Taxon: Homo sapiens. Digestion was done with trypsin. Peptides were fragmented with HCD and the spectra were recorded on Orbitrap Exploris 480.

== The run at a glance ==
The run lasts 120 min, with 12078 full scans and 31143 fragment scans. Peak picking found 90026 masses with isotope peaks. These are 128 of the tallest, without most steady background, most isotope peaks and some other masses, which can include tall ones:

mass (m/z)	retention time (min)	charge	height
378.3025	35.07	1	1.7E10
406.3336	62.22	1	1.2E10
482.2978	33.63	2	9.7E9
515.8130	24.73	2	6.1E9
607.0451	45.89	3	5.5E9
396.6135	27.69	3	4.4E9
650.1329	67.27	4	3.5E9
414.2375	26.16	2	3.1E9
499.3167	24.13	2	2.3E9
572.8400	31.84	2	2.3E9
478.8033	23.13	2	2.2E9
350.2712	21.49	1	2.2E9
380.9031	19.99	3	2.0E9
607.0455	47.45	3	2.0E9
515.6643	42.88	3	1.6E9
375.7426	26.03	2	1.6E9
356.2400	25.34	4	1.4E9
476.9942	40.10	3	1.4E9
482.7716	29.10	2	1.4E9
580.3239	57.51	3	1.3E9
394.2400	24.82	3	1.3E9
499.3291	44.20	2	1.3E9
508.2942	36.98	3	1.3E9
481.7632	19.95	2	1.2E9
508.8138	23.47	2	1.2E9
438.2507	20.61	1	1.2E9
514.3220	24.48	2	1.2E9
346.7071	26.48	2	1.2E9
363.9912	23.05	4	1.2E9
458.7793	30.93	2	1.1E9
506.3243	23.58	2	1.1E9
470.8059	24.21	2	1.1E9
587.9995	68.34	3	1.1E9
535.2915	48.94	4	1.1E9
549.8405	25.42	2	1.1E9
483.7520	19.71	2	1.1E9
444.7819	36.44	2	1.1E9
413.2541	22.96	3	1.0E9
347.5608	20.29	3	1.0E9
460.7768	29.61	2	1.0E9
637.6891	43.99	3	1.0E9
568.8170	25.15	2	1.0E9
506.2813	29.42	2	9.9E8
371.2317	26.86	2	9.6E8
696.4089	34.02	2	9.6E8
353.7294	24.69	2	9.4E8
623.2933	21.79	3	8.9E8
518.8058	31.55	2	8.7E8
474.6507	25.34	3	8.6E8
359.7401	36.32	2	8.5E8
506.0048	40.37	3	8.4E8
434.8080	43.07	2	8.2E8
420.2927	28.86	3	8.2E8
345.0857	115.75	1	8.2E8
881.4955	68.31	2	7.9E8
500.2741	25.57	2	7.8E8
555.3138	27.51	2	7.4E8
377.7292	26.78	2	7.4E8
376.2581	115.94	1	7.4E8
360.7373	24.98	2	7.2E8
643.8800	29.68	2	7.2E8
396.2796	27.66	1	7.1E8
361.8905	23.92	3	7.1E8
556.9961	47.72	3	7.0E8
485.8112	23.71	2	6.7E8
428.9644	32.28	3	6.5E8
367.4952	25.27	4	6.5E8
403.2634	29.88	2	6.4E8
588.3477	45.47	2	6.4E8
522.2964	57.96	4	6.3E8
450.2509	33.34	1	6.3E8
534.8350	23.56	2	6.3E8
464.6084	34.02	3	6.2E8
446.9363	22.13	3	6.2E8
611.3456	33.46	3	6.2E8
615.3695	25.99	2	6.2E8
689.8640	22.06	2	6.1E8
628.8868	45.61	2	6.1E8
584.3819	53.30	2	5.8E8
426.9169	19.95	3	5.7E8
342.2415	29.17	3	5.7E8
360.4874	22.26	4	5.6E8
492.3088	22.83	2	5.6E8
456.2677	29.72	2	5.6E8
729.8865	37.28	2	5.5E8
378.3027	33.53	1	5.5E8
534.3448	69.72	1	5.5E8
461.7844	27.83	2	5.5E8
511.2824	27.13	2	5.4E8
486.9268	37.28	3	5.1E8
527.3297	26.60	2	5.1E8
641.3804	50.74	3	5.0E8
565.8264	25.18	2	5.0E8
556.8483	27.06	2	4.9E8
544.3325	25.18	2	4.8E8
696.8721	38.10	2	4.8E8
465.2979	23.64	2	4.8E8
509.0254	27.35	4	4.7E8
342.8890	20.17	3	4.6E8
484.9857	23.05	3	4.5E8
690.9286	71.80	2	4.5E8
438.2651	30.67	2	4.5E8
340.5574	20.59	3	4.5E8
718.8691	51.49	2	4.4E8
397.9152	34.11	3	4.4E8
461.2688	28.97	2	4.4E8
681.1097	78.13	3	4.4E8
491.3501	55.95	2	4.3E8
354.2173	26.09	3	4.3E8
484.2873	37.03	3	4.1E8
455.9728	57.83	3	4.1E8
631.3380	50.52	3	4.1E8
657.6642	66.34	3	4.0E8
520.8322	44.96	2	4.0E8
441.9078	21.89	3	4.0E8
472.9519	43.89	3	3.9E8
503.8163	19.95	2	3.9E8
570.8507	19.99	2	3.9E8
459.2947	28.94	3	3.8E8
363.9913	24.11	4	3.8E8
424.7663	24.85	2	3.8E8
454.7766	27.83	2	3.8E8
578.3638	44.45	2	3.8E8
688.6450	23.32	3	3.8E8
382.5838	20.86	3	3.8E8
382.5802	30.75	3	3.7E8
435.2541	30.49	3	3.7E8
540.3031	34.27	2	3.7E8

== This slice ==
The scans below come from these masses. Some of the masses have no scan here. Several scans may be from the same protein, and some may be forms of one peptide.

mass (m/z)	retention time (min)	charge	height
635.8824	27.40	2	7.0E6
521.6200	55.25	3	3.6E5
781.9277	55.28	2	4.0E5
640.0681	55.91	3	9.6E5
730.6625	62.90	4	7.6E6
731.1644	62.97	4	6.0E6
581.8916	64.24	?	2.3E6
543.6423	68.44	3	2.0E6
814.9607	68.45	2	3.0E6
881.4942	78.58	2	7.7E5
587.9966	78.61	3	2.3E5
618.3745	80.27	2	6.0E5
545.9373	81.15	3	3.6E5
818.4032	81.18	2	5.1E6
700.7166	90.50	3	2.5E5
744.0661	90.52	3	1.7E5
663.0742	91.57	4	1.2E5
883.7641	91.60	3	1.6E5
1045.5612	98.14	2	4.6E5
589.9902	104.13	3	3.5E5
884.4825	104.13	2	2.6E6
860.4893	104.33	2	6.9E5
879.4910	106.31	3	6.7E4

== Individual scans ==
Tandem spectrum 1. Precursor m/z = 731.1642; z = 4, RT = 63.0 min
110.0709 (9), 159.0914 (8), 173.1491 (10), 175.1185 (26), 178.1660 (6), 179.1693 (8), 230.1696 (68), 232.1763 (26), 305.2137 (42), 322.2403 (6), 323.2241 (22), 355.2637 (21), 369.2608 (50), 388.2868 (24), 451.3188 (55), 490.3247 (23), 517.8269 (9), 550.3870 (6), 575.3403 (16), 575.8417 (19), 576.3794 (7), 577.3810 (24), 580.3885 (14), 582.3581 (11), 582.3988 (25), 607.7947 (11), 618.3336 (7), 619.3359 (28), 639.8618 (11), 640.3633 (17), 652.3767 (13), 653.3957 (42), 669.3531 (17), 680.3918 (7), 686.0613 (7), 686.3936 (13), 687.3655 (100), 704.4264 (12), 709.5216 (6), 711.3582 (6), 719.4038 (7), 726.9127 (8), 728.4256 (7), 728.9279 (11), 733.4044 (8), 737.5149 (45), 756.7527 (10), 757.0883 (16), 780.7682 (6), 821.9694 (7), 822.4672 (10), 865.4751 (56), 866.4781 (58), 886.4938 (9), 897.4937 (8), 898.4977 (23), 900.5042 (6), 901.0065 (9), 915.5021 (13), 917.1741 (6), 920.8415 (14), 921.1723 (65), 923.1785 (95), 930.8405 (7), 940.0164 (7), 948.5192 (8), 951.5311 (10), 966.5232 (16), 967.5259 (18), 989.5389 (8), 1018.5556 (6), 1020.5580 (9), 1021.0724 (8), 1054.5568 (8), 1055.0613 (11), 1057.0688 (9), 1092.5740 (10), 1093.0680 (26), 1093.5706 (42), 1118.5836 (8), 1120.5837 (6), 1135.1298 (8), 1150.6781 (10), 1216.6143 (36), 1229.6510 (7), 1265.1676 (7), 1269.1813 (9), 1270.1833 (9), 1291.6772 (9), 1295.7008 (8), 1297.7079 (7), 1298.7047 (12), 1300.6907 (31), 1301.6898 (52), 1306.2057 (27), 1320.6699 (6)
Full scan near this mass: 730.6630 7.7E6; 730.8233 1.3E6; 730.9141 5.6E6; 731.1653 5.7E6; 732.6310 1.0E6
Best hit: (tmtpro)-K(tmtpro)PAEDEWGK(tmtpro)TPDAMK(tmtpro) picked at isotope +2
Confidence: very high, 99%
From: Ferritin light chain (FTL, P02792)
Ion assignments: 159.0914 = Imm-W, 305.2137 = whole tag, 369.2608 = b1^2, 451.3188 = y1, 517.8269 = b4^2, 575.3403 = b5^2, 575.8417 = b5^2 13C, 582.3581 = y2, 639.8618 = b6^2, 640.3633 = b6^2 13C, 653.3957 = y3, 709.5216 = a1, 728.4256 = y8^2, 728.9279 = y8^2 13C, 737.5149 = b1, 865.4751 = y5, 866.4781 = y5 13C, 948.5192 = y6-H2O, 966.5232 = y6, 967.5259 = y6 13C

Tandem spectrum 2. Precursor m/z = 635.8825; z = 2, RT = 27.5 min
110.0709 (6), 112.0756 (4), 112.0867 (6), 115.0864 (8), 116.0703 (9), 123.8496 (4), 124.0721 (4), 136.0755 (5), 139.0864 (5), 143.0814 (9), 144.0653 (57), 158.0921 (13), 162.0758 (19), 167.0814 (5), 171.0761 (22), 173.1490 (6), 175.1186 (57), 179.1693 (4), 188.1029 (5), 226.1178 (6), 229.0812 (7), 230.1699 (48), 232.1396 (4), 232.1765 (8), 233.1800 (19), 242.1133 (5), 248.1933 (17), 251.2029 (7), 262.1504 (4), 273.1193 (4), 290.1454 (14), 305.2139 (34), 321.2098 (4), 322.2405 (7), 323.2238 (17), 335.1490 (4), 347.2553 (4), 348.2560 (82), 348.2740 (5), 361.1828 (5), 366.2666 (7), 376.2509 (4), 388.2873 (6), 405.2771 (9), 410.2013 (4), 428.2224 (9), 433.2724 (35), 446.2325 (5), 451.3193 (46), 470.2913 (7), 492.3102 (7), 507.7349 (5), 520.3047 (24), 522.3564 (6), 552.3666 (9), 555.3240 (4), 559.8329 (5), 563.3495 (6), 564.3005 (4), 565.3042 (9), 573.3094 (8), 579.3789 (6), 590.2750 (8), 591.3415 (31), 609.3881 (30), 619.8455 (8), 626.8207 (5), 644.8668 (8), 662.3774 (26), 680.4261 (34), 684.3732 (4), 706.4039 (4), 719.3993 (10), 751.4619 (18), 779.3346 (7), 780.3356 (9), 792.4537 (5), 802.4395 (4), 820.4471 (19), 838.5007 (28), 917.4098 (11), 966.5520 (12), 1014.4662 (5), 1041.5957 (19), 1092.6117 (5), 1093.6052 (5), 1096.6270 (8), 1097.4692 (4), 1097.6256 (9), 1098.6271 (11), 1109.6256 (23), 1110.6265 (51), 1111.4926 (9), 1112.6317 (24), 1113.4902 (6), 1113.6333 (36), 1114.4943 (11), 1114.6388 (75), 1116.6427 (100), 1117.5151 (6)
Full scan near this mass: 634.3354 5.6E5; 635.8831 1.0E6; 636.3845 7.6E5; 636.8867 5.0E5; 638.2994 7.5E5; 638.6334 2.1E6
Best hit: (tmtpro)-QSAAGTK(tmtpro)
Confidence: very high, 99%
From: ATP-dependent 6-phosphofructokinase, muscle type (PFKM, P08237)
Ion assignments: 305.2139 = whole tag, 405.2771 = a1, 433.2724 = b1, 451.3193 = y1, 492.3102 = a2, 520.3047 = b2, 552.3666 = y2, 563.3495 = a3, 591.3415 = b3, 609.3881 = y3, 662.3774 = b4, 680.4261 = y4, 719.3993 = b5, 751.4619 = y5, 792.4537 = a6, 802.4395 = b6-H2O, 820.4471 = b6, 838.5007 = y6

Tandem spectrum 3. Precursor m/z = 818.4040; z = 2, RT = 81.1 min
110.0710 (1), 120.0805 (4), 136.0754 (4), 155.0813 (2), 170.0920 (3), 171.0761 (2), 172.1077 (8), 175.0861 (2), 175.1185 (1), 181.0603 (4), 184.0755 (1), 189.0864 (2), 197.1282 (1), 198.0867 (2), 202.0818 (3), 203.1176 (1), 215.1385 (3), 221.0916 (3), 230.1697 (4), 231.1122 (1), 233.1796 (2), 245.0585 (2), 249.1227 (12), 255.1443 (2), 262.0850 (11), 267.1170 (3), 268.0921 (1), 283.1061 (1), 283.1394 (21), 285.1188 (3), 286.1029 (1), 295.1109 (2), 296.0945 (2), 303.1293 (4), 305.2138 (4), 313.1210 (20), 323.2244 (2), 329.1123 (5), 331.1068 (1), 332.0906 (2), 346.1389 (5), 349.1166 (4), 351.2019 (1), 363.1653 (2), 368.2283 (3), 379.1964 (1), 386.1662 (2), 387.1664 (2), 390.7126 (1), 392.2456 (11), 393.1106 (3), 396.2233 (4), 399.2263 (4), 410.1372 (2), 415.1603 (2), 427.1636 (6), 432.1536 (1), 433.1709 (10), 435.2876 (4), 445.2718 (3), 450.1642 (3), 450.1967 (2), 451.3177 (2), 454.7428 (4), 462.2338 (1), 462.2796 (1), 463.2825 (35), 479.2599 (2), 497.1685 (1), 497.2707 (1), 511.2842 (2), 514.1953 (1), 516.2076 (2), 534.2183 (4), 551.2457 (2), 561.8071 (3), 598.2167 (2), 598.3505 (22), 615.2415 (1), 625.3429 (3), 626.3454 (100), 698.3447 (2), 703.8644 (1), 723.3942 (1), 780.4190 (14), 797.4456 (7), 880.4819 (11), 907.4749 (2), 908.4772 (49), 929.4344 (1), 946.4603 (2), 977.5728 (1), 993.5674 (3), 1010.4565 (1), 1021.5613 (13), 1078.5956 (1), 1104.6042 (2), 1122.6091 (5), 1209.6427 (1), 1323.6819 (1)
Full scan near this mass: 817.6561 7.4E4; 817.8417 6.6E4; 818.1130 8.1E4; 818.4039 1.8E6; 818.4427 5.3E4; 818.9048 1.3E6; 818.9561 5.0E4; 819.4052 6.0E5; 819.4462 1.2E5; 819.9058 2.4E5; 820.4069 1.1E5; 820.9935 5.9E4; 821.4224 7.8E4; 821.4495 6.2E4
Best hit: (tmtpro)-SAYPGQITSNM(ox)F
Confidence: very high, 99%
From: Serine protease 1 (PRSS1, P00760, Bos taurus), a common contaminant
Ion assignments: 120.0805 = Imm-F, 136.0754 = Imm-Y, 155.0813 = PG internal, 171.0761 = TS-H2O internal, 189.0864 = TS internal, 197.1282 = IT-H2O internal, 202.0818 = SN internal, 215.1385 = IT internal, 249.1227 = y2-CH4SO, 262.0850 = NM(ox) internal, 283.1394 = PGQ internal, 285.1188 = TSN-H2O internal, 295.1109 = y2-H2O, 303.1293 = TSN internal, 305.2138 = whole tag, 313.1210 = y2, 331.1068 = SNM(ox)-H2O internal, 349.1166 = SNM(ox) internal, 363.1653 = y3-CH4SO, 392.2456 = b1, 396.2233 = PGQI internal, 410.1372 = y3-NH3, 427.1636 = y3, 435.2876 = a2, 445.2718 = b2-H2O, 450.1642 = TSNM(ox) internal, 450.1967 = y4-CH4SO, 463.2825 = b2, 497.1685 = y4-NH3, 497.2707 = PGQIT internal, 514.1953 = y4, 551.2457 = y5-CH4SO, 598.2167 = y5-NH3, 598.3505 = a3, 615.2415 = y5, 626.3454 = b3, 723.3942 = b4, 780.4190 = b5, 880.4819 = a6, 908.4772 = b6, 946.4603 = y9-CH4SO, 993.5674 = a7, 1010.4565 = y9, 1021.5613 = b7, 1104.6042 = b8-H2O, 1122.6091 = b8, 1209.6427 = b9, 1323.6819 = b10

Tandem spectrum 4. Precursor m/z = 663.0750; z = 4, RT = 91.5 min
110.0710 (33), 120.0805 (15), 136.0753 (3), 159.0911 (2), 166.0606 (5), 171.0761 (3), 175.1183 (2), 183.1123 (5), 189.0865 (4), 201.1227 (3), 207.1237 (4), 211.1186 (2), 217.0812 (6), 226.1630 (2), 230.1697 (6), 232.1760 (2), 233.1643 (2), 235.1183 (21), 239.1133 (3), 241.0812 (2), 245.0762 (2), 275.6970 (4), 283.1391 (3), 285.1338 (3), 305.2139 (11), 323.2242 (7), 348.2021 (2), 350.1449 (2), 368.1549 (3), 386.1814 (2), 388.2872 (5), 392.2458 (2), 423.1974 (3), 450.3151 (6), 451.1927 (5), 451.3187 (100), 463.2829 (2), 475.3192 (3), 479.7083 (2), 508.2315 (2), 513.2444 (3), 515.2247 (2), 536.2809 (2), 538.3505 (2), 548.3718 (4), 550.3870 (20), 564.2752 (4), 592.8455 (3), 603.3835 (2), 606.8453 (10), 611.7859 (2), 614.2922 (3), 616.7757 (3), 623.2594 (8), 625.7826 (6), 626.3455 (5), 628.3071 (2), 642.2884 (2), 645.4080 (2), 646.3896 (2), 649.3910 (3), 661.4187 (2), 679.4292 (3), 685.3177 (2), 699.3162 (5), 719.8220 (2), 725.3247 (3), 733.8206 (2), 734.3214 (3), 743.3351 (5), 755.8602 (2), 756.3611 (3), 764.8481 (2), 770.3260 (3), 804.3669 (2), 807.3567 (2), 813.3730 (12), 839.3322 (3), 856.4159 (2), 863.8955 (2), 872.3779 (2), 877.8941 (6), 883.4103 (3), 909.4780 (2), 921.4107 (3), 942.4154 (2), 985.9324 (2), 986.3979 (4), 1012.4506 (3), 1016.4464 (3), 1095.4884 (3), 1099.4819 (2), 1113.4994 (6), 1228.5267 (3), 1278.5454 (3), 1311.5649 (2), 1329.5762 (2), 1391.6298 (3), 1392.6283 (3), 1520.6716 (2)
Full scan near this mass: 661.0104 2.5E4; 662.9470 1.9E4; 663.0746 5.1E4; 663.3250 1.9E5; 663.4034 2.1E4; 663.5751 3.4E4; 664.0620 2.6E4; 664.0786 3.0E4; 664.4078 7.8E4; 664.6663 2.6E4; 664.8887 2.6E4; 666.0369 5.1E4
Best hit: TDPHLC(cam)DFLETHFLDEEVK(tmtpro)
Confidence: very high, 99%
From: Ferritin light chain (FTL, P02792)
Ion assignments: 110.0710 = Imm-H, 120.0805 = Imm-F, 189.0865 = a2, 207.1237 = PH-CO internal, 211.1186 = TH-CO internal, 217.0812 = b2, 226.1630 = y1^2, 235.1183 = PH internal, 239.1133 = TH internal, 245.0762 = DE internal, 275.6970 = y2^2, 285.1338 = HF internal, 305.2139 = whole tag, 348.2021 = PHL internal, 350.1449 = DPH internal, 368.1549 = ETH internal, 386.1814 = THF internal, 423.1974 = a4, 451.1927 = b4, 451.3187 = y1, 508.2315 = PHLC(cam) internal, 513.2444 = HFLD internal, 515.2247 = ETHF internal, 536.2809 = a5, 550.3870 = y2, 564.2752 = b5, 623.2594 = PHLC(cam)D internal, 661.4187 = y3-H2O, 679.4292 = y3, 733.8206 = b12^2, 734.3214 = b12^2 13C, 770.3260 = PHLC(cam)DF internal, 807.3567 = b13^2, 839.3322 = b7, 863.8955 = b14^2, 921.4107 = b15^2, 985.9324 = b16^2, 986.3979 = b8, 1099.4819 = b9, 1228.5267 = b10, 1311.5649 = b11-H2O, 1329.5762 = b11

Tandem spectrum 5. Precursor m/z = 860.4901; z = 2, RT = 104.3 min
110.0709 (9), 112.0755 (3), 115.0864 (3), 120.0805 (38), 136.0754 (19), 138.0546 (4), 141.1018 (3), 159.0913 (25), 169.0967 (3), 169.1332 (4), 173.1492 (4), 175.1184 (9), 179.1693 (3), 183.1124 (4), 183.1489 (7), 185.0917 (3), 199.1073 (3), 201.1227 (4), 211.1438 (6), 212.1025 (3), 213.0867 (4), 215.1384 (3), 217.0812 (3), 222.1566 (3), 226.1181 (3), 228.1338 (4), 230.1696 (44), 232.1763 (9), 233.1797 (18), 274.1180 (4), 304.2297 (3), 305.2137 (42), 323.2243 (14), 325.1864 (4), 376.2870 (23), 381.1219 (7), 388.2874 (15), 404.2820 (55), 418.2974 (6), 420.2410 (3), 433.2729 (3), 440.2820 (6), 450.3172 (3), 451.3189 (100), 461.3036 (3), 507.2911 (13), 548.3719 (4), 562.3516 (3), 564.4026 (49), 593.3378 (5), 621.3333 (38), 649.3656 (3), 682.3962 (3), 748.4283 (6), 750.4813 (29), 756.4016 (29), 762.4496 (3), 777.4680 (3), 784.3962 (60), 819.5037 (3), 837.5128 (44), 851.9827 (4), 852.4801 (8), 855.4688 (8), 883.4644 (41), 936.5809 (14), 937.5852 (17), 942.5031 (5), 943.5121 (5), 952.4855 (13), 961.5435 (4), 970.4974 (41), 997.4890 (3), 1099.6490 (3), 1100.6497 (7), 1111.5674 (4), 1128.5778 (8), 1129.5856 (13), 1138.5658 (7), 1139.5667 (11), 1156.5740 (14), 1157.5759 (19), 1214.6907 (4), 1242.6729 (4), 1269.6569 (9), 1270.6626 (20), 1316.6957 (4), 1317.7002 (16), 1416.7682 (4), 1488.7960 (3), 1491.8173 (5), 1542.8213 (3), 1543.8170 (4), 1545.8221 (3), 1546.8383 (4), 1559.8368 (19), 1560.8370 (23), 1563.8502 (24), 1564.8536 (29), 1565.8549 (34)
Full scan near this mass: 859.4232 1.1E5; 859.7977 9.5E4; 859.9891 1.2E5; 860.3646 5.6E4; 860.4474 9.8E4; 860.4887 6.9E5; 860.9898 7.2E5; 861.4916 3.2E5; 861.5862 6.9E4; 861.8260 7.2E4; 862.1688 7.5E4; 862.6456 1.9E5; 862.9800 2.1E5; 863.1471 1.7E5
Best hit: (tmtpro)-VCNYVSWIK(tmtpro)
Confidence: very high, 99%
From: Serine protease 1 (PRSS1, P00760, Bos taurus), a common contaminant
Ion assignments: 136.0754 = Imm-Y, 159.0913 = Imm-W, 274.1180 = SW internal, 305.2137 = whole tag, 376.2870 = a1, 381.1219 = CNY internal, 404.2820 = b1, 451.3189 = y1, 507.2911 = b2, 564.4026 = y2, 593.3378 = a3, 621.3333 = b3, 750.4813 = y3, 756.4016 = a4, 784.3962 = b4, 819.5037 = y4-H2O, 837.5128 = y4, 851.9827 = prec-NH3^2, 855.4688 = a5, 883.4644 = b5, 936.5809 = y5, 942.5031 = a6, 943.5121 = a6 13C, 952.4855 = b6-H2O, 970.4974 = b6, 1099.6490 = y6, 1128.5778 = a7, 1138.5658 = b7-H2O, 1156.5740 = b7, 1157.5759 = b7 13C, 1269.6569 = b8, 1316.6957 = y8

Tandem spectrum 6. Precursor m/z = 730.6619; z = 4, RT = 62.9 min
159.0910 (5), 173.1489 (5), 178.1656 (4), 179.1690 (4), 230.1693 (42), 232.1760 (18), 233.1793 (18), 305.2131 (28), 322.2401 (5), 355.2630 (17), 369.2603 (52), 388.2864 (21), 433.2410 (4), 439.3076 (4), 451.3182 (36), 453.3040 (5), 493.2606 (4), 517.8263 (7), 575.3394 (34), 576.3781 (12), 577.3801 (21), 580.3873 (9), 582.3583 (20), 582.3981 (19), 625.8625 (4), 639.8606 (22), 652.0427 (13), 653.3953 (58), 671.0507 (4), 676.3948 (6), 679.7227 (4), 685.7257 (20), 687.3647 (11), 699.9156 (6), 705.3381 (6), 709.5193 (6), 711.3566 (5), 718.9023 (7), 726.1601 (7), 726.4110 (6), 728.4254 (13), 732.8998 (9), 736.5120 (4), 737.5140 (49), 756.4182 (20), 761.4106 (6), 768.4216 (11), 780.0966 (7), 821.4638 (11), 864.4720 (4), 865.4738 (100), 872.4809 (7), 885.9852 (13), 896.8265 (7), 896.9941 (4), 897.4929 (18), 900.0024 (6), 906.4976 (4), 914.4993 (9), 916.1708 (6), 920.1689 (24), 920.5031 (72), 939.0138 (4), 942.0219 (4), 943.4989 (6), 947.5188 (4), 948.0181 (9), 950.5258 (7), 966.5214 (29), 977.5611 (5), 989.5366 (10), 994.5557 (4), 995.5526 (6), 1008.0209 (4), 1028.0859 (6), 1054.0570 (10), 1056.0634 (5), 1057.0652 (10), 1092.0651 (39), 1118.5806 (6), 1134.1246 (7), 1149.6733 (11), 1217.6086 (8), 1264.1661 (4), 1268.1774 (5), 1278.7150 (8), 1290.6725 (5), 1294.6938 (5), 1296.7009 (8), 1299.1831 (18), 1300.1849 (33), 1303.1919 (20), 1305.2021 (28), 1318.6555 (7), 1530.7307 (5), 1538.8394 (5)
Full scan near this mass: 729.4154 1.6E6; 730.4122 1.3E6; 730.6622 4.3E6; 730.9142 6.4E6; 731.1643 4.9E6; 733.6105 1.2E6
Best hit: (tmtpro)-K(tmtpro)PAEDEWGK(tmtpro)TPDAMK(tmtpro)
Confidence: very high, 99%
From: Ferritin light chain (FTL, P02792)
Ion assignments: 159.0910 = Imm-W, 305.2131 = whole tag, 369.2603 = b1^2, 433.2410 = y5^2, 451.3182 = y1, 453.3040 = b3^2, 517.8263 = b4^2, 575.3394 = b5^2, 582.3583 = y2, 639.8606 = b6^2, 652.0427 = b9^3, 653.3953 = y3, 685.7257 = b10^3, 699.9156 = y7^2, 709.5193 = a1, 726.1601 = prec-H2O^4, 726.4110 = prec-NH3^4, 728.4254 = y8^2, 732.8998 = b7^2, 737.5140 = b1, 756.4182 = b12^3, 761.4106 = b8^2, 768.4216 = y4, 780.0966 = b13^3, 821.4638 = y9^2, 865.4738 = y5, 885.9852 = y10^2, 943.4989 = y11^2, 966.5214 = y6, 977.5611 = b9^2, 1008.0209 = y12^2, 1028.0859 = b10^2, 1092.0651 = y14^2, 1134.1246 = b12^2, 1149.6733 = b5, 1278.7150 = b6

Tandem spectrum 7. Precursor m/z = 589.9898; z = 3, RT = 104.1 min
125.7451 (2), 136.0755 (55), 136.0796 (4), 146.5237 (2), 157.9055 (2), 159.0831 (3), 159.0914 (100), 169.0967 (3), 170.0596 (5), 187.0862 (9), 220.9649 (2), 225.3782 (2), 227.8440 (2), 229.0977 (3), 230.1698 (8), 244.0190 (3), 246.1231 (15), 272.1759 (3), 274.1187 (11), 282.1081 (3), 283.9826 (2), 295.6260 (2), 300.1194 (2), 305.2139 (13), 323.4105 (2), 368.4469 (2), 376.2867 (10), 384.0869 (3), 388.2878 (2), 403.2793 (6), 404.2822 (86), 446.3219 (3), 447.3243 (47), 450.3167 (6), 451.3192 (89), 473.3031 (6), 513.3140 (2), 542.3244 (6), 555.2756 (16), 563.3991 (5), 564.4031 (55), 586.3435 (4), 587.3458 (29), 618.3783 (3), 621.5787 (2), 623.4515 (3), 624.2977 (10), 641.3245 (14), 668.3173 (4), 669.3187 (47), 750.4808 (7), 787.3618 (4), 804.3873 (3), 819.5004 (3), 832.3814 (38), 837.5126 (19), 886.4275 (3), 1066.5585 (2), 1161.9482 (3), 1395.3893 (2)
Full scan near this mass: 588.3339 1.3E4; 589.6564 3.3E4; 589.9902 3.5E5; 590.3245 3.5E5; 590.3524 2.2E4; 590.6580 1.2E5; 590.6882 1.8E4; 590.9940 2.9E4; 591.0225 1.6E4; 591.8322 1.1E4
Relative to scan 5, this peptide measures about 47.98 Da heavier. Recurring here: scan 5's b1, y1, y2, y3 and y4. Shifted by that mass: that scan's b2 to 555.2756, b3 to 669.3187, b4 to 832.3814.
Best hit: (tmtpro)-VC(triox)NYVSWIK(tmtpro)
Confidence: high, 90%
From: Serine protease 1 (PRSS1, P00760, Bos taurus), a common contaminant
Ion assignments: 136.0755 = Imm-Y, 159.0914 = Imm-W, 246.1231 = SW-CO internal, 274.1187 = SW internal, 305.2139 = whole tag, 376.2867 = a1, 404.2822 = b1, 451.3192 = y1, 555.2756 = b2, 564.4031 = y2, 641.3245 = a3, 669.3187 = b3, 750.4808 = y3, 804.3873 = a4, 819.5004 = y4-H2O, 832.3814 = b4, 837.5126 = y4

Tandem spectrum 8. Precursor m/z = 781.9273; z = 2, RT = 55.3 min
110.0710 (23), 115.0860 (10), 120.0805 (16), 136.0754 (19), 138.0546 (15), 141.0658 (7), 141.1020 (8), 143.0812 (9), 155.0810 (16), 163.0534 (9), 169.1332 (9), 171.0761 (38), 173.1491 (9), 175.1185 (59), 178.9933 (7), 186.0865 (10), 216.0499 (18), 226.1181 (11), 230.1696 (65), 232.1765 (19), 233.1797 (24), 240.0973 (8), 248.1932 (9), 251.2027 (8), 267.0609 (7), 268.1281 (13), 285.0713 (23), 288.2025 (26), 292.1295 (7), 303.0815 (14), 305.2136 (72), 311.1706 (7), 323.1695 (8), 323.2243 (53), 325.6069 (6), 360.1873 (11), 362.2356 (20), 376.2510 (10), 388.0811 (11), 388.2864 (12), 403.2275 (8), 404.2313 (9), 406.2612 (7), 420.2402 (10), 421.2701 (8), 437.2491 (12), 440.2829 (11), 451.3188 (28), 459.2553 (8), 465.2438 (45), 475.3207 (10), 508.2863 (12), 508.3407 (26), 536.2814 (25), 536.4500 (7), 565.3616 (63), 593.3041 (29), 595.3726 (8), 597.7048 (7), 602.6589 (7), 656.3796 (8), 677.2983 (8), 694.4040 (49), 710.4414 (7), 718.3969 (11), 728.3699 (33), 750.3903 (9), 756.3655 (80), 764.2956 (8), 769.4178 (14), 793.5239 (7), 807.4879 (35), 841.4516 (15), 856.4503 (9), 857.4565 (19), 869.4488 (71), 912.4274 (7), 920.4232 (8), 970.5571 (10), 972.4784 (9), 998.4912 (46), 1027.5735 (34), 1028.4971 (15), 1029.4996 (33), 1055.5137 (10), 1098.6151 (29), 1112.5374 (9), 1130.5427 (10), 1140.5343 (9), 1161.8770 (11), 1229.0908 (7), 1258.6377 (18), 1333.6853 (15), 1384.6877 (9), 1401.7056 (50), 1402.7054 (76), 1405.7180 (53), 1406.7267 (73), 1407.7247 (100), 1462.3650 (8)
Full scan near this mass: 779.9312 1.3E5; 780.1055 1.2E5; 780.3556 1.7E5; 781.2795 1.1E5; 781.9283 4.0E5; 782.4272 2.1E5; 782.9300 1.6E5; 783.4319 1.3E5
Best hit: (tmtpro)-C(cam)AGYLEGGK(tmtpro)
Confidence: very high, 99%
From: Serine protease 1 (PRSS1, P00760, Bos taurus), a common contaminant
Ion assignments: 136.0754 = Imm-Y, 292.1295 = AGY internal, 305.2136 = whole tag, 437.2491 = a1, 451.3188 = y1, 465.2438 = b1, 508.2863 = a2, 508.3407 = y2, 536.2814 = b2, 565.3616 = y3, 593.3041 = b3, 694.4040 = y4, 728.3699 = a4, 756.3655 = b4, 807.4879 = y5, 841.4516 = a5, 869.4488 = b5, 970.5571 = y6, 998.4912 = b6, 1027.5735 = y7, 1055.5137 = b7, 1098.6151 = y8, 1112.5374 = b8

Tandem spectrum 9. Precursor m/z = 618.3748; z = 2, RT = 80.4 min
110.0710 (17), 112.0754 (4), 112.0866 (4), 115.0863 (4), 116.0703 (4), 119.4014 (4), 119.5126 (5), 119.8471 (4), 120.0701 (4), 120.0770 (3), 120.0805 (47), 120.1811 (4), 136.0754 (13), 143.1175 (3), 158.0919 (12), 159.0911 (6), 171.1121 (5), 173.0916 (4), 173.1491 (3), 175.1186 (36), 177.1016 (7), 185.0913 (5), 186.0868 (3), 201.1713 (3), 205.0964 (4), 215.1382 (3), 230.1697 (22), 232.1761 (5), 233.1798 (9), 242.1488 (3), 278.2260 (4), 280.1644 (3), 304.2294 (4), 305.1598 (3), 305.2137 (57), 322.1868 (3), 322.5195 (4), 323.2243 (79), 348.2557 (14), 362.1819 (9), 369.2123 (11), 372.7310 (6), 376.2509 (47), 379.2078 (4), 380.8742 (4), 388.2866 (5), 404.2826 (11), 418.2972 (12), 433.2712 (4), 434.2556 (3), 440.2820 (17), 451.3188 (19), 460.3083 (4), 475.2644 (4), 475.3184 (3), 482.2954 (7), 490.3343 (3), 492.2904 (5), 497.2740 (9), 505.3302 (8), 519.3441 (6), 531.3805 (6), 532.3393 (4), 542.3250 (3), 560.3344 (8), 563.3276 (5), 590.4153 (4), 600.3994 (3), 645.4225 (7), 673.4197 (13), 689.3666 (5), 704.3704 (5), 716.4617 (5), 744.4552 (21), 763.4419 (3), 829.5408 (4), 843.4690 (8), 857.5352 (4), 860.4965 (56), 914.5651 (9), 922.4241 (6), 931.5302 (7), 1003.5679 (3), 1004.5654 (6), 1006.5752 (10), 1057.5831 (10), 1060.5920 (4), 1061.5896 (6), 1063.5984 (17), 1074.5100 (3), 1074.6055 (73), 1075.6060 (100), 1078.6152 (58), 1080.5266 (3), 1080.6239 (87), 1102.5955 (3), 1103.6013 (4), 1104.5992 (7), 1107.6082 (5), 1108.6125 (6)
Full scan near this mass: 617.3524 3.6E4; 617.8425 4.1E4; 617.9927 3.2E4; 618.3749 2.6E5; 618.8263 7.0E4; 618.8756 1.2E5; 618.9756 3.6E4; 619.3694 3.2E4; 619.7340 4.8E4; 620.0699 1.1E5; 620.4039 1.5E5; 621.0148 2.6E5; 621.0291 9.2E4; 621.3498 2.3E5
Best hit: (tmtpro)-APSIALGFR
Confidence: very high, 99%
From: Major facilitator superfamily domain-containing protein 10 (MFSD10, Q14728)
Ion assignments: 112.0866 = Imm-R-NH3, 120.0805 = Imm-F, 158.0919 = y1-NH3, 175.1186 = y1, 242.1488 = ALG internal, 305.1598 = y2-NH3, 305.2137 = whole tag, 322.1868 = y2, 348.2557 = a1, 362.1819 = y3-NH3, 369.2123 = PSIA internal, 376.2509 = b1, 379.2078 = y3, 475.2644 = y4-NH3, 482.2954 = PSIAL internal, 492.2904 = y4, 532.3393 = a3, 542.3250 = b3-H2O, 560.3344 = b3, 563.3276 = y5, 645.4225 = a4, 673.4197 = b4, 716.4617 = a5, 744.4552 = b5, 763.4419 = y7, 829.5408 = a6, 843.4690 = y8-NH3, 857.5352 = b6, 860.4965 = y8, 914.5651 = b7

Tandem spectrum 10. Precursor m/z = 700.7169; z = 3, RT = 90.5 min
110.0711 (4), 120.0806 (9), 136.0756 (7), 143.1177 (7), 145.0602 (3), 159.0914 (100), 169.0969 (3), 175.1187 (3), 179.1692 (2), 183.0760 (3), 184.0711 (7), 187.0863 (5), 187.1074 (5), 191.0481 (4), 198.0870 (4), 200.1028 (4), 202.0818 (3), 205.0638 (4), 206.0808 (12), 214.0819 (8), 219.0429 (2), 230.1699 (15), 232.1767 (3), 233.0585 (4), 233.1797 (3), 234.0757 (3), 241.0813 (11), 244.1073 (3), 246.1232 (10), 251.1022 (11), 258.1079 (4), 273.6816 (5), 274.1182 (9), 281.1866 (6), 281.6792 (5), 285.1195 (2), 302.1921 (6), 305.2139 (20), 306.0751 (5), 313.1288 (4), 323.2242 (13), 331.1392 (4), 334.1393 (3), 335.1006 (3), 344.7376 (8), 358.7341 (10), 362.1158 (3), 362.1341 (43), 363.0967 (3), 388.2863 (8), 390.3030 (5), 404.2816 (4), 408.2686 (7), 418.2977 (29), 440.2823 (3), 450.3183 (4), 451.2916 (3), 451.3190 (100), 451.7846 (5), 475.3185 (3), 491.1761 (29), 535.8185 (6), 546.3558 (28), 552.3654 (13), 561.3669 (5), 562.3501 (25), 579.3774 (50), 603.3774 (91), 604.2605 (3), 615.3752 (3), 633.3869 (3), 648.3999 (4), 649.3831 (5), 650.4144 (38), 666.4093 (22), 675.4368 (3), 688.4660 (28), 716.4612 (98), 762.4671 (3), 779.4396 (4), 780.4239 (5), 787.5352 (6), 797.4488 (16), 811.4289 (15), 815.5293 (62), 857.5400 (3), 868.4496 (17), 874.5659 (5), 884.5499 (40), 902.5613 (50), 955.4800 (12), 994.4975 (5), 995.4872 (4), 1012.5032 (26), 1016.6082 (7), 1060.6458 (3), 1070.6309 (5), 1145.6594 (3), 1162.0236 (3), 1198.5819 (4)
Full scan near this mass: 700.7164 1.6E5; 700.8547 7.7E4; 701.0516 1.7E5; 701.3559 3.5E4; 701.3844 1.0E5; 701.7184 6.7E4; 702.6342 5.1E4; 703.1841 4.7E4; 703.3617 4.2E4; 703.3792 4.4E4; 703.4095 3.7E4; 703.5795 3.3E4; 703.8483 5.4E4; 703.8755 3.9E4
Best hit: unidentified

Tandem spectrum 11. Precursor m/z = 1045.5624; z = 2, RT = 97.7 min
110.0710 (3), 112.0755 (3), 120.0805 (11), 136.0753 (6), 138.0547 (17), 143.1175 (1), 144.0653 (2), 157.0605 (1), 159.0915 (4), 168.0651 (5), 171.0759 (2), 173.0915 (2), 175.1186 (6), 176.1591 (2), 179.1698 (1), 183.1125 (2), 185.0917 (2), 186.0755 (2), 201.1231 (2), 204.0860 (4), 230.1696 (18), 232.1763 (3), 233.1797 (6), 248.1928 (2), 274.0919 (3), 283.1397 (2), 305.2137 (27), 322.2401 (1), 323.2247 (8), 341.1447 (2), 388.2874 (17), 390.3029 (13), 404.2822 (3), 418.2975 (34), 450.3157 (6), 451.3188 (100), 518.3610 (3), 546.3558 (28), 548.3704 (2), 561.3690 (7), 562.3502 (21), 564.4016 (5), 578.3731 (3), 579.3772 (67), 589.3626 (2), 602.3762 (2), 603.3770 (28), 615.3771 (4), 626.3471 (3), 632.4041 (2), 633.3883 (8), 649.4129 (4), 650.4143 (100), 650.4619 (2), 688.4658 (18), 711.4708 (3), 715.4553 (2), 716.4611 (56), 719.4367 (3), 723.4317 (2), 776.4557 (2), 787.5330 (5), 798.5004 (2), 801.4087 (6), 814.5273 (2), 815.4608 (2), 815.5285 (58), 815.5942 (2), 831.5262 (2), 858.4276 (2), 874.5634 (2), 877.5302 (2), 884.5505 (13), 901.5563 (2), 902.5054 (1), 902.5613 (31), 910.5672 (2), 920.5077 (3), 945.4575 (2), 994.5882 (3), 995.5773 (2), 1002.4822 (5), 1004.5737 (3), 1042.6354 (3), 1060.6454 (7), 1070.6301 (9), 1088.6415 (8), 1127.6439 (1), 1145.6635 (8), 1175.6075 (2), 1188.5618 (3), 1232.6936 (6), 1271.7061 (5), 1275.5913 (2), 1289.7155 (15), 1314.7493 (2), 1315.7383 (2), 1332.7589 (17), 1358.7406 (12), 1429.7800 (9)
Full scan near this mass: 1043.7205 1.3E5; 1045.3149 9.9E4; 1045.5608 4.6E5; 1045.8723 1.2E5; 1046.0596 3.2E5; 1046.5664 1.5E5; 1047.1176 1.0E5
Best hit: (tmtpro)-LQGIVSWGSGC(triox)AQK(tmtpro)
Confidence: high, 90%
From: Serine protease 1 (PRSS1, P00760, Bos taurus), a common contaminant
Ion assignments: 159.0915 = Imm-W, 305.2137 = whole tag, 390.3029 = a1, 418.2975 = b1, 451.3188 = y1, 518.3610 = a2, 546.3558 = b2, 561.3690 = y2-H2O, 562.3502 = y2-NH3, 579.3772 = y2, 603.3770 = b3, 632.4041 = y3-H2O, 633.3883 = y3-NH3, 650.4143 = y3, 688.4658 = a4, 716.4611 = b4, 787.5330 = a5, 798.5004 = b5-NH3, 801.4087 = y4, 815.5285 = b5, 858.4276 = y5, 874.5634 = a6, 884.5505 = b6-H2O, 902.5613 = b6, 945.4575 = y6, 1002.4822 = y7, 1060.6454 = a7, 1070.6301 = b7-H2O, 1088.6415 = b7, 1127.6439 = b8-H2O, 1145.6635 = b8, 1188.5618 = y8, 1232.6936 = b9, 1271.7061 = b10-H2O, 1275.5913 = y9, 1289.7155 = b10

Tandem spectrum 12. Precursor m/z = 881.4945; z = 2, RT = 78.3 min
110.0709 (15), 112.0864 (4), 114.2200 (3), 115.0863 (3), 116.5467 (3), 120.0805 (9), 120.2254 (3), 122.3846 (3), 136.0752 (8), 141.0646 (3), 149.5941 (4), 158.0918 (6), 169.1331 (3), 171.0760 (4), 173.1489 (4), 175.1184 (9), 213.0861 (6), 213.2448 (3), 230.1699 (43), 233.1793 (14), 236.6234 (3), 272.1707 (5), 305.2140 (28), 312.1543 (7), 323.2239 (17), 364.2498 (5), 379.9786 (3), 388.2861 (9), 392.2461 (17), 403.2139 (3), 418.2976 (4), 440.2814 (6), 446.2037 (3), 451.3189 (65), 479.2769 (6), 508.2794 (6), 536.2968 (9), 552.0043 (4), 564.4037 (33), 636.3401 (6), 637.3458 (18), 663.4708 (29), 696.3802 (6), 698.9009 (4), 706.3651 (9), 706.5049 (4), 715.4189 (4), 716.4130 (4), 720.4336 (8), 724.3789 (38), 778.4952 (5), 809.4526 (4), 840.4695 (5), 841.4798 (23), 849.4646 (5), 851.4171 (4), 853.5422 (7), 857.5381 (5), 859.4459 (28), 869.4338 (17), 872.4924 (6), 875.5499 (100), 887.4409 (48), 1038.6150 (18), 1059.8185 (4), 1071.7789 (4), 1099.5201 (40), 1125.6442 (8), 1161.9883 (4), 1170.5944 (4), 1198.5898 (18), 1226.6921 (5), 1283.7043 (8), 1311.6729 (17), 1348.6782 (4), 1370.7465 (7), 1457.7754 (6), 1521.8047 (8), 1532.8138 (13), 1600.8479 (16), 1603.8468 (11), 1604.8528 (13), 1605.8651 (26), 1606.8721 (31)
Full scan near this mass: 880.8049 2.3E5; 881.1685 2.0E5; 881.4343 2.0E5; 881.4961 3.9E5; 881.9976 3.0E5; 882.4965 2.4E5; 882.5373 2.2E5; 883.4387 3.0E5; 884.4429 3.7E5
Best hit: (tmtpro)-SSGTSYPDVLK(tmtpro)
Confidence: very high, 99%
From: Serine protease 1 (PRSS1, P00760, Bos taurus), a common contaminant
Ion assignments: 136.0752 = Imm-Y, 213.0861 = PD internal, 305.2140 = whole tag, 312.1543 = PDV internal, 364.2498 = a1, 392.2461 = b1, 451.3189 = y1, 479.2769 = b2, 536.2968 = b3, 564.4037 = y2, 637.3458 = b4, 663.4708 = y3, 696.3802 = a5, 706.3651 = b5-H2O, 724.3789 = b5, 778.4952 = y4, 857.5381 = y5-H2O, 859.4459 = a6, 869.4338 = b6-H2O, 872.4924 = prec-H2O^2, 875.5499 = y5, 887.4409 = b6, 1038.6150 = y6, 1099.5201 = b8, 1125.6442 = y7, 1170.5944 = a9, 1198.5898 = b9, 1226.6921 = y8, 1283.7043 = y9, 1311.6729 = b10, 1370.7465 = y10

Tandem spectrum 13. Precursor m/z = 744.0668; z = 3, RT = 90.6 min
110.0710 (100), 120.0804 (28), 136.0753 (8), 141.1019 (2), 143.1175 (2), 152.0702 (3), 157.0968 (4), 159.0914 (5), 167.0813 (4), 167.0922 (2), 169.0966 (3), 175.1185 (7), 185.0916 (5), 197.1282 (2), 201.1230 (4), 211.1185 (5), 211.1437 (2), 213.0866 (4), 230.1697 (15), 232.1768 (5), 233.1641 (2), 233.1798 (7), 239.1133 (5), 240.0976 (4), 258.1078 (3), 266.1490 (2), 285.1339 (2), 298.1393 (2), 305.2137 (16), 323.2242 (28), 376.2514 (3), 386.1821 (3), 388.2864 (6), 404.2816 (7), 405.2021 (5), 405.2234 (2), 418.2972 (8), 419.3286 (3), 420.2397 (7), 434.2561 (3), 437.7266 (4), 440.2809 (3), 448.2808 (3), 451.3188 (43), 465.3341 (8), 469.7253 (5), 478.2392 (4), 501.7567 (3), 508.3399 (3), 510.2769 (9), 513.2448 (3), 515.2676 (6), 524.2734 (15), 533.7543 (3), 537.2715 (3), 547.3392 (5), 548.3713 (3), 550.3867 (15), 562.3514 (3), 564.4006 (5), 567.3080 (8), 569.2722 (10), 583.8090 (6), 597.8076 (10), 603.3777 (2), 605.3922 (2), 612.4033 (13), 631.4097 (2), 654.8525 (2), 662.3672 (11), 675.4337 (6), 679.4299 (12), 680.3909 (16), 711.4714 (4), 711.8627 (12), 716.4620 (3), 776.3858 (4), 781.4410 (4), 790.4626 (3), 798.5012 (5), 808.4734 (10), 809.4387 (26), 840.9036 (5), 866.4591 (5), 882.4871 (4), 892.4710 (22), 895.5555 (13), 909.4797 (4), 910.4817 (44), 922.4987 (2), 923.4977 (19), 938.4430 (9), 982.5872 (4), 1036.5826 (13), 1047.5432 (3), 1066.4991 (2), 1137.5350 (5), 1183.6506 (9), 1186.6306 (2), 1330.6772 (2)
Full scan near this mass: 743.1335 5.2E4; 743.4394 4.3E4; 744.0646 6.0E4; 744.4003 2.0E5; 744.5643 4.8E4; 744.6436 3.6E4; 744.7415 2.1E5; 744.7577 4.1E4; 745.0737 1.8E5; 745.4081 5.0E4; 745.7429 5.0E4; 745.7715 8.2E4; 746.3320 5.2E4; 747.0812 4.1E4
Relative to scan 4, the neutral mass is about 419.09 Da lighter. Shared peaks include scan 4's y1, y2 and y3. Shifted by that mass: that scan's b7 to 420.2397 (b1 here), b8 to 567.3080 (b2 here), b9 to 680.3909 (b3 here), b10 to 809.4387 (b4 here), b11 to 910.4817 (b5 here).
Best hit: (tmtpro)-DFLETHFLDEEVK(tmtpro)
Confidence: very high, 99%
From: Ferritin light chain (FTL, P02792)
Ion assignments: 110.0710 = Imm-H, 120.0804 = Imm-F, 211.1185 = TH-CO internal, 239.1133 = TH internal, 285.1339 = HF internal, 305.2137 = whole tag, 386.1821 = THF internal, 420.2397 = b1, 451.3188 = y1, 510.2769 = y6-NH3^2, 513.2448 = HFLD internal, 515.2676 = b6-H2O^2, 524.2734 = b6^2, 550.3867 = y2, 567.3080 = b2, 597.8076 = b7^2, 679.4299 = y3, 680.3909 = b3, 711.8627 = b9^2, 776.3858 = b10^2, 781.4410 = a4, 790.4626 = y4-H2O, 808.4734 = y4, 809.4387 = b4, 840.9036 = b11^2, 882.4871 = a5, 892.4710 = b5-H2O, 910.4817 = b5, 923.4977 = y5, 1036.5826 = y6, 1047.5432 = b6, 1183.6506 = y7

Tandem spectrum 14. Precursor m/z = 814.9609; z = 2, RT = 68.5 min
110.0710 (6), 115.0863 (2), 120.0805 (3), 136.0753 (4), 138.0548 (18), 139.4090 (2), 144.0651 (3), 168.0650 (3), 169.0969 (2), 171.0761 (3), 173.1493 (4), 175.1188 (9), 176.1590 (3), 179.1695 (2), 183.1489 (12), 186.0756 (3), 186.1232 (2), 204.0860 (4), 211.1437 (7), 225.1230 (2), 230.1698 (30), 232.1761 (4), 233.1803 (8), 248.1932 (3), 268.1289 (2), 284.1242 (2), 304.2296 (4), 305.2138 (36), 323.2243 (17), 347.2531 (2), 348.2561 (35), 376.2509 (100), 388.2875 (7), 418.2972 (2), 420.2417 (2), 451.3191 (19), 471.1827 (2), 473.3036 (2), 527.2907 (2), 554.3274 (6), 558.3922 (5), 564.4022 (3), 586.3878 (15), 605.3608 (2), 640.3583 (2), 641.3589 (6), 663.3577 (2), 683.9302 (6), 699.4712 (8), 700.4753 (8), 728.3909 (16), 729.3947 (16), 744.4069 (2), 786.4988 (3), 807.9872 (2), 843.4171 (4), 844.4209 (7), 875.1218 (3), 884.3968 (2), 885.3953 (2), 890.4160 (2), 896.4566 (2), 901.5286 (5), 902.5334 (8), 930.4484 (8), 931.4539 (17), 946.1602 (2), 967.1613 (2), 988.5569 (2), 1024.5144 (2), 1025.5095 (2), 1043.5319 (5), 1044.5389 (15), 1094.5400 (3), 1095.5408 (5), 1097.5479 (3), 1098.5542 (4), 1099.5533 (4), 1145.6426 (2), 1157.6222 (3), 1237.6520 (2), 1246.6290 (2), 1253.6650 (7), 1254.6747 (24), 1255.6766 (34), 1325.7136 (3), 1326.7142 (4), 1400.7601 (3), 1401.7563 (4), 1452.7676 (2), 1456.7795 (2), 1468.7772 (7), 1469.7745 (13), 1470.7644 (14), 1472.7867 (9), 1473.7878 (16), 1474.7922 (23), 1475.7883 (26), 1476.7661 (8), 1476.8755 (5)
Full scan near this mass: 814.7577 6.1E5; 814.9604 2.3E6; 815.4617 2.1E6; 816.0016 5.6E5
Best hit: (tmtpro)-APILSDSSCK(tmtpro)
Confidence: very high, 99%
From: Serine protease 1 (PRSS1, P00760, Bos taurus), a common contaminant
Ion assignments: 305.2138 = whole tag, 348.2561 = a1, 376.2509 = b1, 451.3191 = y1, 473.3036 = b2, 554.3274 = y2, 558.3922 = a3, 586.3878 = b3, 641.3589 = y3, 699.4712 = b4, 728.3909 = y4, 786.4988 = b5, 843.4171 = y5, 901.5286 = b6, 930.4484 = y6, 988.5569 = b7, 1043.5319 = y7, 1253.6650 = y9

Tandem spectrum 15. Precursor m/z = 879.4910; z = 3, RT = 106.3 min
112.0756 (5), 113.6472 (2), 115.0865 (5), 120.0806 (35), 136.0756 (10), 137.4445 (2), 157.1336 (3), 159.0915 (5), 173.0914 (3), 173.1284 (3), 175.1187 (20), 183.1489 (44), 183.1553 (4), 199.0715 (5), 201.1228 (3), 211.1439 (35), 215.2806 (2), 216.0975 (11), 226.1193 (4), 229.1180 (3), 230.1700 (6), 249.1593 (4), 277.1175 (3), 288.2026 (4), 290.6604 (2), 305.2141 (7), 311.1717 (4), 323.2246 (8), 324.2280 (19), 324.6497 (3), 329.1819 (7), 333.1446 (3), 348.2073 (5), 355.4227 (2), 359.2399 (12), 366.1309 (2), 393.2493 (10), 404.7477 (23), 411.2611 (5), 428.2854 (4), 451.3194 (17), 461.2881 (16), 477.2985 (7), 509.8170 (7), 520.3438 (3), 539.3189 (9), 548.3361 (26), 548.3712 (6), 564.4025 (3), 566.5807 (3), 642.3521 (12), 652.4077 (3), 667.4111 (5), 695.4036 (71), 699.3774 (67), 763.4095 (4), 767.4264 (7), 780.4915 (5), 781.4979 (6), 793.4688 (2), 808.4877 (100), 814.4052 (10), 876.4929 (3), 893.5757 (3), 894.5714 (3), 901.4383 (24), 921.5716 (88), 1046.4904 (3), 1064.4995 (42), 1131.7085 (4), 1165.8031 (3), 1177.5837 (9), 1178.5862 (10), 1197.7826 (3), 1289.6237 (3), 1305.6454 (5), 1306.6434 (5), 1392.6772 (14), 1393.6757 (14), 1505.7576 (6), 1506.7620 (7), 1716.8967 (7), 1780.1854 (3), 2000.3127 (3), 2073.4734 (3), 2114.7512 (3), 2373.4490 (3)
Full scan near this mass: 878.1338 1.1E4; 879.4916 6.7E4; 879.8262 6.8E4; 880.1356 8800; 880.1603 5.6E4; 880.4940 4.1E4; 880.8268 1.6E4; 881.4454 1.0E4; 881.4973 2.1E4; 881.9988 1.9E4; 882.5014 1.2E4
Best hit: (tmtpro)-TAAFLLPILSQIYSDGPGEALR
Confidence: very high, 99%
From: ATP-dependent RNA helicase DDX3X (DDX3X, O00571)
Ion assignments: 120.0806 = Imm-F, 136.0756 = Imm-Y, 173.1284 = LS-CO internal, 175.1187 = y1, 183.1489 = LP-CO internal, 201.1228 = LS internal, 211.1439 = LP internal, 216.0975 = SQ internal, 288.2026 = y2, 305.2141 = whole tag, 311.1717 = LSQ-H2O internal, 324.2280 = LLP internal, 329.1819 = LSQ internal, 359.2399 = y3, 366.1309 = YSD internal, 411.2611 = PILS internal, 477.2985 = b2, 520.3438 = a3, 539.3189 = PILSQ internal, 548.3361 = b3, 642.3521 = y6, 667.4111 = a4, 695.4036 = b4, 699.3774 = y7, 780.4915 = a5, 808.4877 = b5, 814.4052 = y8, 893.5757 = a6, 894.5714 = a6 13C, 901.4383 = y9, 921.5716 = b6, 1046.4904 = y10-H2O, 1064.4995 = y10, 1131.7085 = b8, 1177.5837 = y11, 1178.5862 = y11 13C, 1305.6454 = y12, 1306.6434 = y12 13C, 1392.6772 = y13, 1393.6757 = y13 13C, 1505.7576 = y14, 1506.7620 = y14 13C

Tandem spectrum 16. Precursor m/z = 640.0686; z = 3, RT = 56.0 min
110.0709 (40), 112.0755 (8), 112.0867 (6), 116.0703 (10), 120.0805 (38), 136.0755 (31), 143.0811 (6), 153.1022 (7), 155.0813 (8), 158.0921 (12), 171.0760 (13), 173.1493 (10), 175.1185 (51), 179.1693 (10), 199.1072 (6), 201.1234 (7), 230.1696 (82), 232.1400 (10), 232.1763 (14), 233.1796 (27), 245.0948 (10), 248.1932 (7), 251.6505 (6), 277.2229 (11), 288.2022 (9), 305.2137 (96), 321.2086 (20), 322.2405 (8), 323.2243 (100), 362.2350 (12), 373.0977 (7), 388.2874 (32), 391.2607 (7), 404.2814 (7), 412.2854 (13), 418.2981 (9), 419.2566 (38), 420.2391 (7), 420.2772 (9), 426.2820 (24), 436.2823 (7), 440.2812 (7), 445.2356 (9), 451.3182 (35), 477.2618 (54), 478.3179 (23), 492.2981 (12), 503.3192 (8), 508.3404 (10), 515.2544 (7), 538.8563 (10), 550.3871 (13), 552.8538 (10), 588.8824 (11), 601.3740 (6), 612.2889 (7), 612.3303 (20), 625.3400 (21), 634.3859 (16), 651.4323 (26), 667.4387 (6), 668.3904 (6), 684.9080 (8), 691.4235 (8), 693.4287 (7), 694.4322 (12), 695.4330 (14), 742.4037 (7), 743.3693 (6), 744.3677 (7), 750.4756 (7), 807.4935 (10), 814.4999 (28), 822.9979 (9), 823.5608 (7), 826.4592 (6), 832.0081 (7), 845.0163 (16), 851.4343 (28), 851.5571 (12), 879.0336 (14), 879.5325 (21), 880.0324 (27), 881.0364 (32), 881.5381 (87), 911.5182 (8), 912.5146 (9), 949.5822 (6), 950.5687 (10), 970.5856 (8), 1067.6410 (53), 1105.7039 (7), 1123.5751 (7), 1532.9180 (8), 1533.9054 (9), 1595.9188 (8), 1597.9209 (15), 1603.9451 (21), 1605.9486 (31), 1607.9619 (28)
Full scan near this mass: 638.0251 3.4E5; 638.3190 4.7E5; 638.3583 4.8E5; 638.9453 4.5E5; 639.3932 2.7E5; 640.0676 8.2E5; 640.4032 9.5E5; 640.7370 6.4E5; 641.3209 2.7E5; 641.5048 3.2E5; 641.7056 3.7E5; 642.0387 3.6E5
Best hit: (tmtpro)-NK(tmtpro)PGVYTK(tmtpro)V
Confidence: very high, 99%
From: Serine protease 1 (PRSS1, P00760, Bos taurus) (or a close relative), a common contaminant
Ion assignments: 136.0755 = Imm-Y, 305.2137 = whole tag, 391.2607 = a1, 419.2566 = b1, 426.2820 = b2^2, 503.3192 = b4^2, 550.3871 = y2, 552.8538 = b5^2, 634.3859 = b6^2, 651.4323 = y3, 684.9080 = b7^2, 750.4756 = y8^2, 814.4999 = y4, 823.5608 = a2, 851.5571 = b2, 970.5856 = y6, 1067.6410 = y7

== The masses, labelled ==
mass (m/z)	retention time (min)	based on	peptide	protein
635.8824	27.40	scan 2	(tmtpro)-QSAAGTK(tmtpro)	PFKM
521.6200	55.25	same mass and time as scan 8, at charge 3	(tmtpro)-C(cam)AGYLEGGK(tmtpro)	PRSS1 of Bos taurus, a contaminant
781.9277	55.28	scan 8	(tmtpro)-C(cam)AGYLEGGK(tmtpro)	PRSS1 of Bos taurus, a contaminant
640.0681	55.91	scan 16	(tmtpro)-NK(tmtpro)PGVYTK(tmtpro)V	PRSS1 of Bos taurus (or a close relative), a contaminant
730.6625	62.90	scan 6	(tmtpro)-K(tmtpro)PAEDEWGK(tmtpro)TPDAMK(tmtpro)	FTL
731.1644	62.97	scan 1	(tmtpro)-K(tmtpro)PAEDEWGK(tmtpro)TPDAMK(tmtpro) picked at isotope +2	FTL
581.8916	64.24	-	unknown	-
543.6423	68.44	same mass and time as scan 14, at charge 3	(tmtpro)-APILSDSSCK(tmtpro)	PRSS1 of Bos taurus, a contaminant
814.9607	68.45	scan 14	(tmtpro)-APILSDSSCK(tmtpro)	PRSS1 of Bos taurus, a contaminant
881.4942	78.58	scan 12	(tmtpro)-SSGTSYPDVLK(tmtpro)	PRSS1 of Bos taurus, a contaminant
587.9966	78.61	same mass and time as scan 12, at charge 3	(tmtpro)-SSGTSYPDVLK(tmtpro)	PRSS1 of Bos taurus, a contaminant
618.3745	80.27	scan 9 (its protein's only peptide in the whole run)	(tmtpro)-APSIALGFR	MFSD10 (rests on one peptide)
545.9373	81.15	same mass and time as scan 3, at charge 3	(tmtpro)-SAYPGQITSNM(ox)F	PRSS1 of Bos taurus, a contaminant
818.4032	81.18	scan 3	(tmtpro)-SAYPGQITSNM(ox)F	PRSS1 of Bos taurus, a contaminant
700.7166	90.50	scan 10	unknown	-
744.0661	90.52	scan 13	(tmtpro)-DFLETHFLDEEVK(tmtpro)	FTL
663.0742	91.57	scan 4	TDPHLC(cam)DFLETHFLDEEVK(tmtpro)	FTL
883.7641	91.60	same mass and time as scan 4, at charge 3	TDPHLC(cam)DFLETHFLDEEVK(tmtpro)	FTL
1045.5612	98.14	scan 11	(tmtpro)-LQGIVSWGSGC(triox)AQK(tmtpro)	PRSS1 of Bos taurus, a contaminant
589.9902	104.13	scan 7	(tmtpro)-VC(triox)NYVSWIK(tmtpro)	PRSS1 of Bos taurus, a contaminant
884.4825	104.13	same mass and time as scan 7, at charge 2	(tmtpro)-VC(triox)NYVSWIK(tmtpro)	PRSS1 of Bos taurus, a contaminant
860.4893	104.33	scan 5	(tmtpro)-VCNYVSWIK(tmtpro)	PRSS1 of Bos taurus, a contaminant
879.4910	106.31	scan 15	(tmtpro)-TAAFLLPILSQIYSDGPGEALR	DDX3X

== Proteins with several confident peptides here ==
- Scans 1, 4, 6 and 13: 3 peptides of Ferritin light chain (FTL, P02792). These scans cover residues 84-98 and 122-140 of its 175 residues.
- Scans 3, 5, 7, 8, 11, 12, 14 and 16: 7 peptides of Serine protease 1 (PRSS1, P00760, Bos taurus), a common contaminant. These scans cover residues 149-159, 163-193 and 210-240 of its 246 residues. 1 of the peptides could also come from a close relative.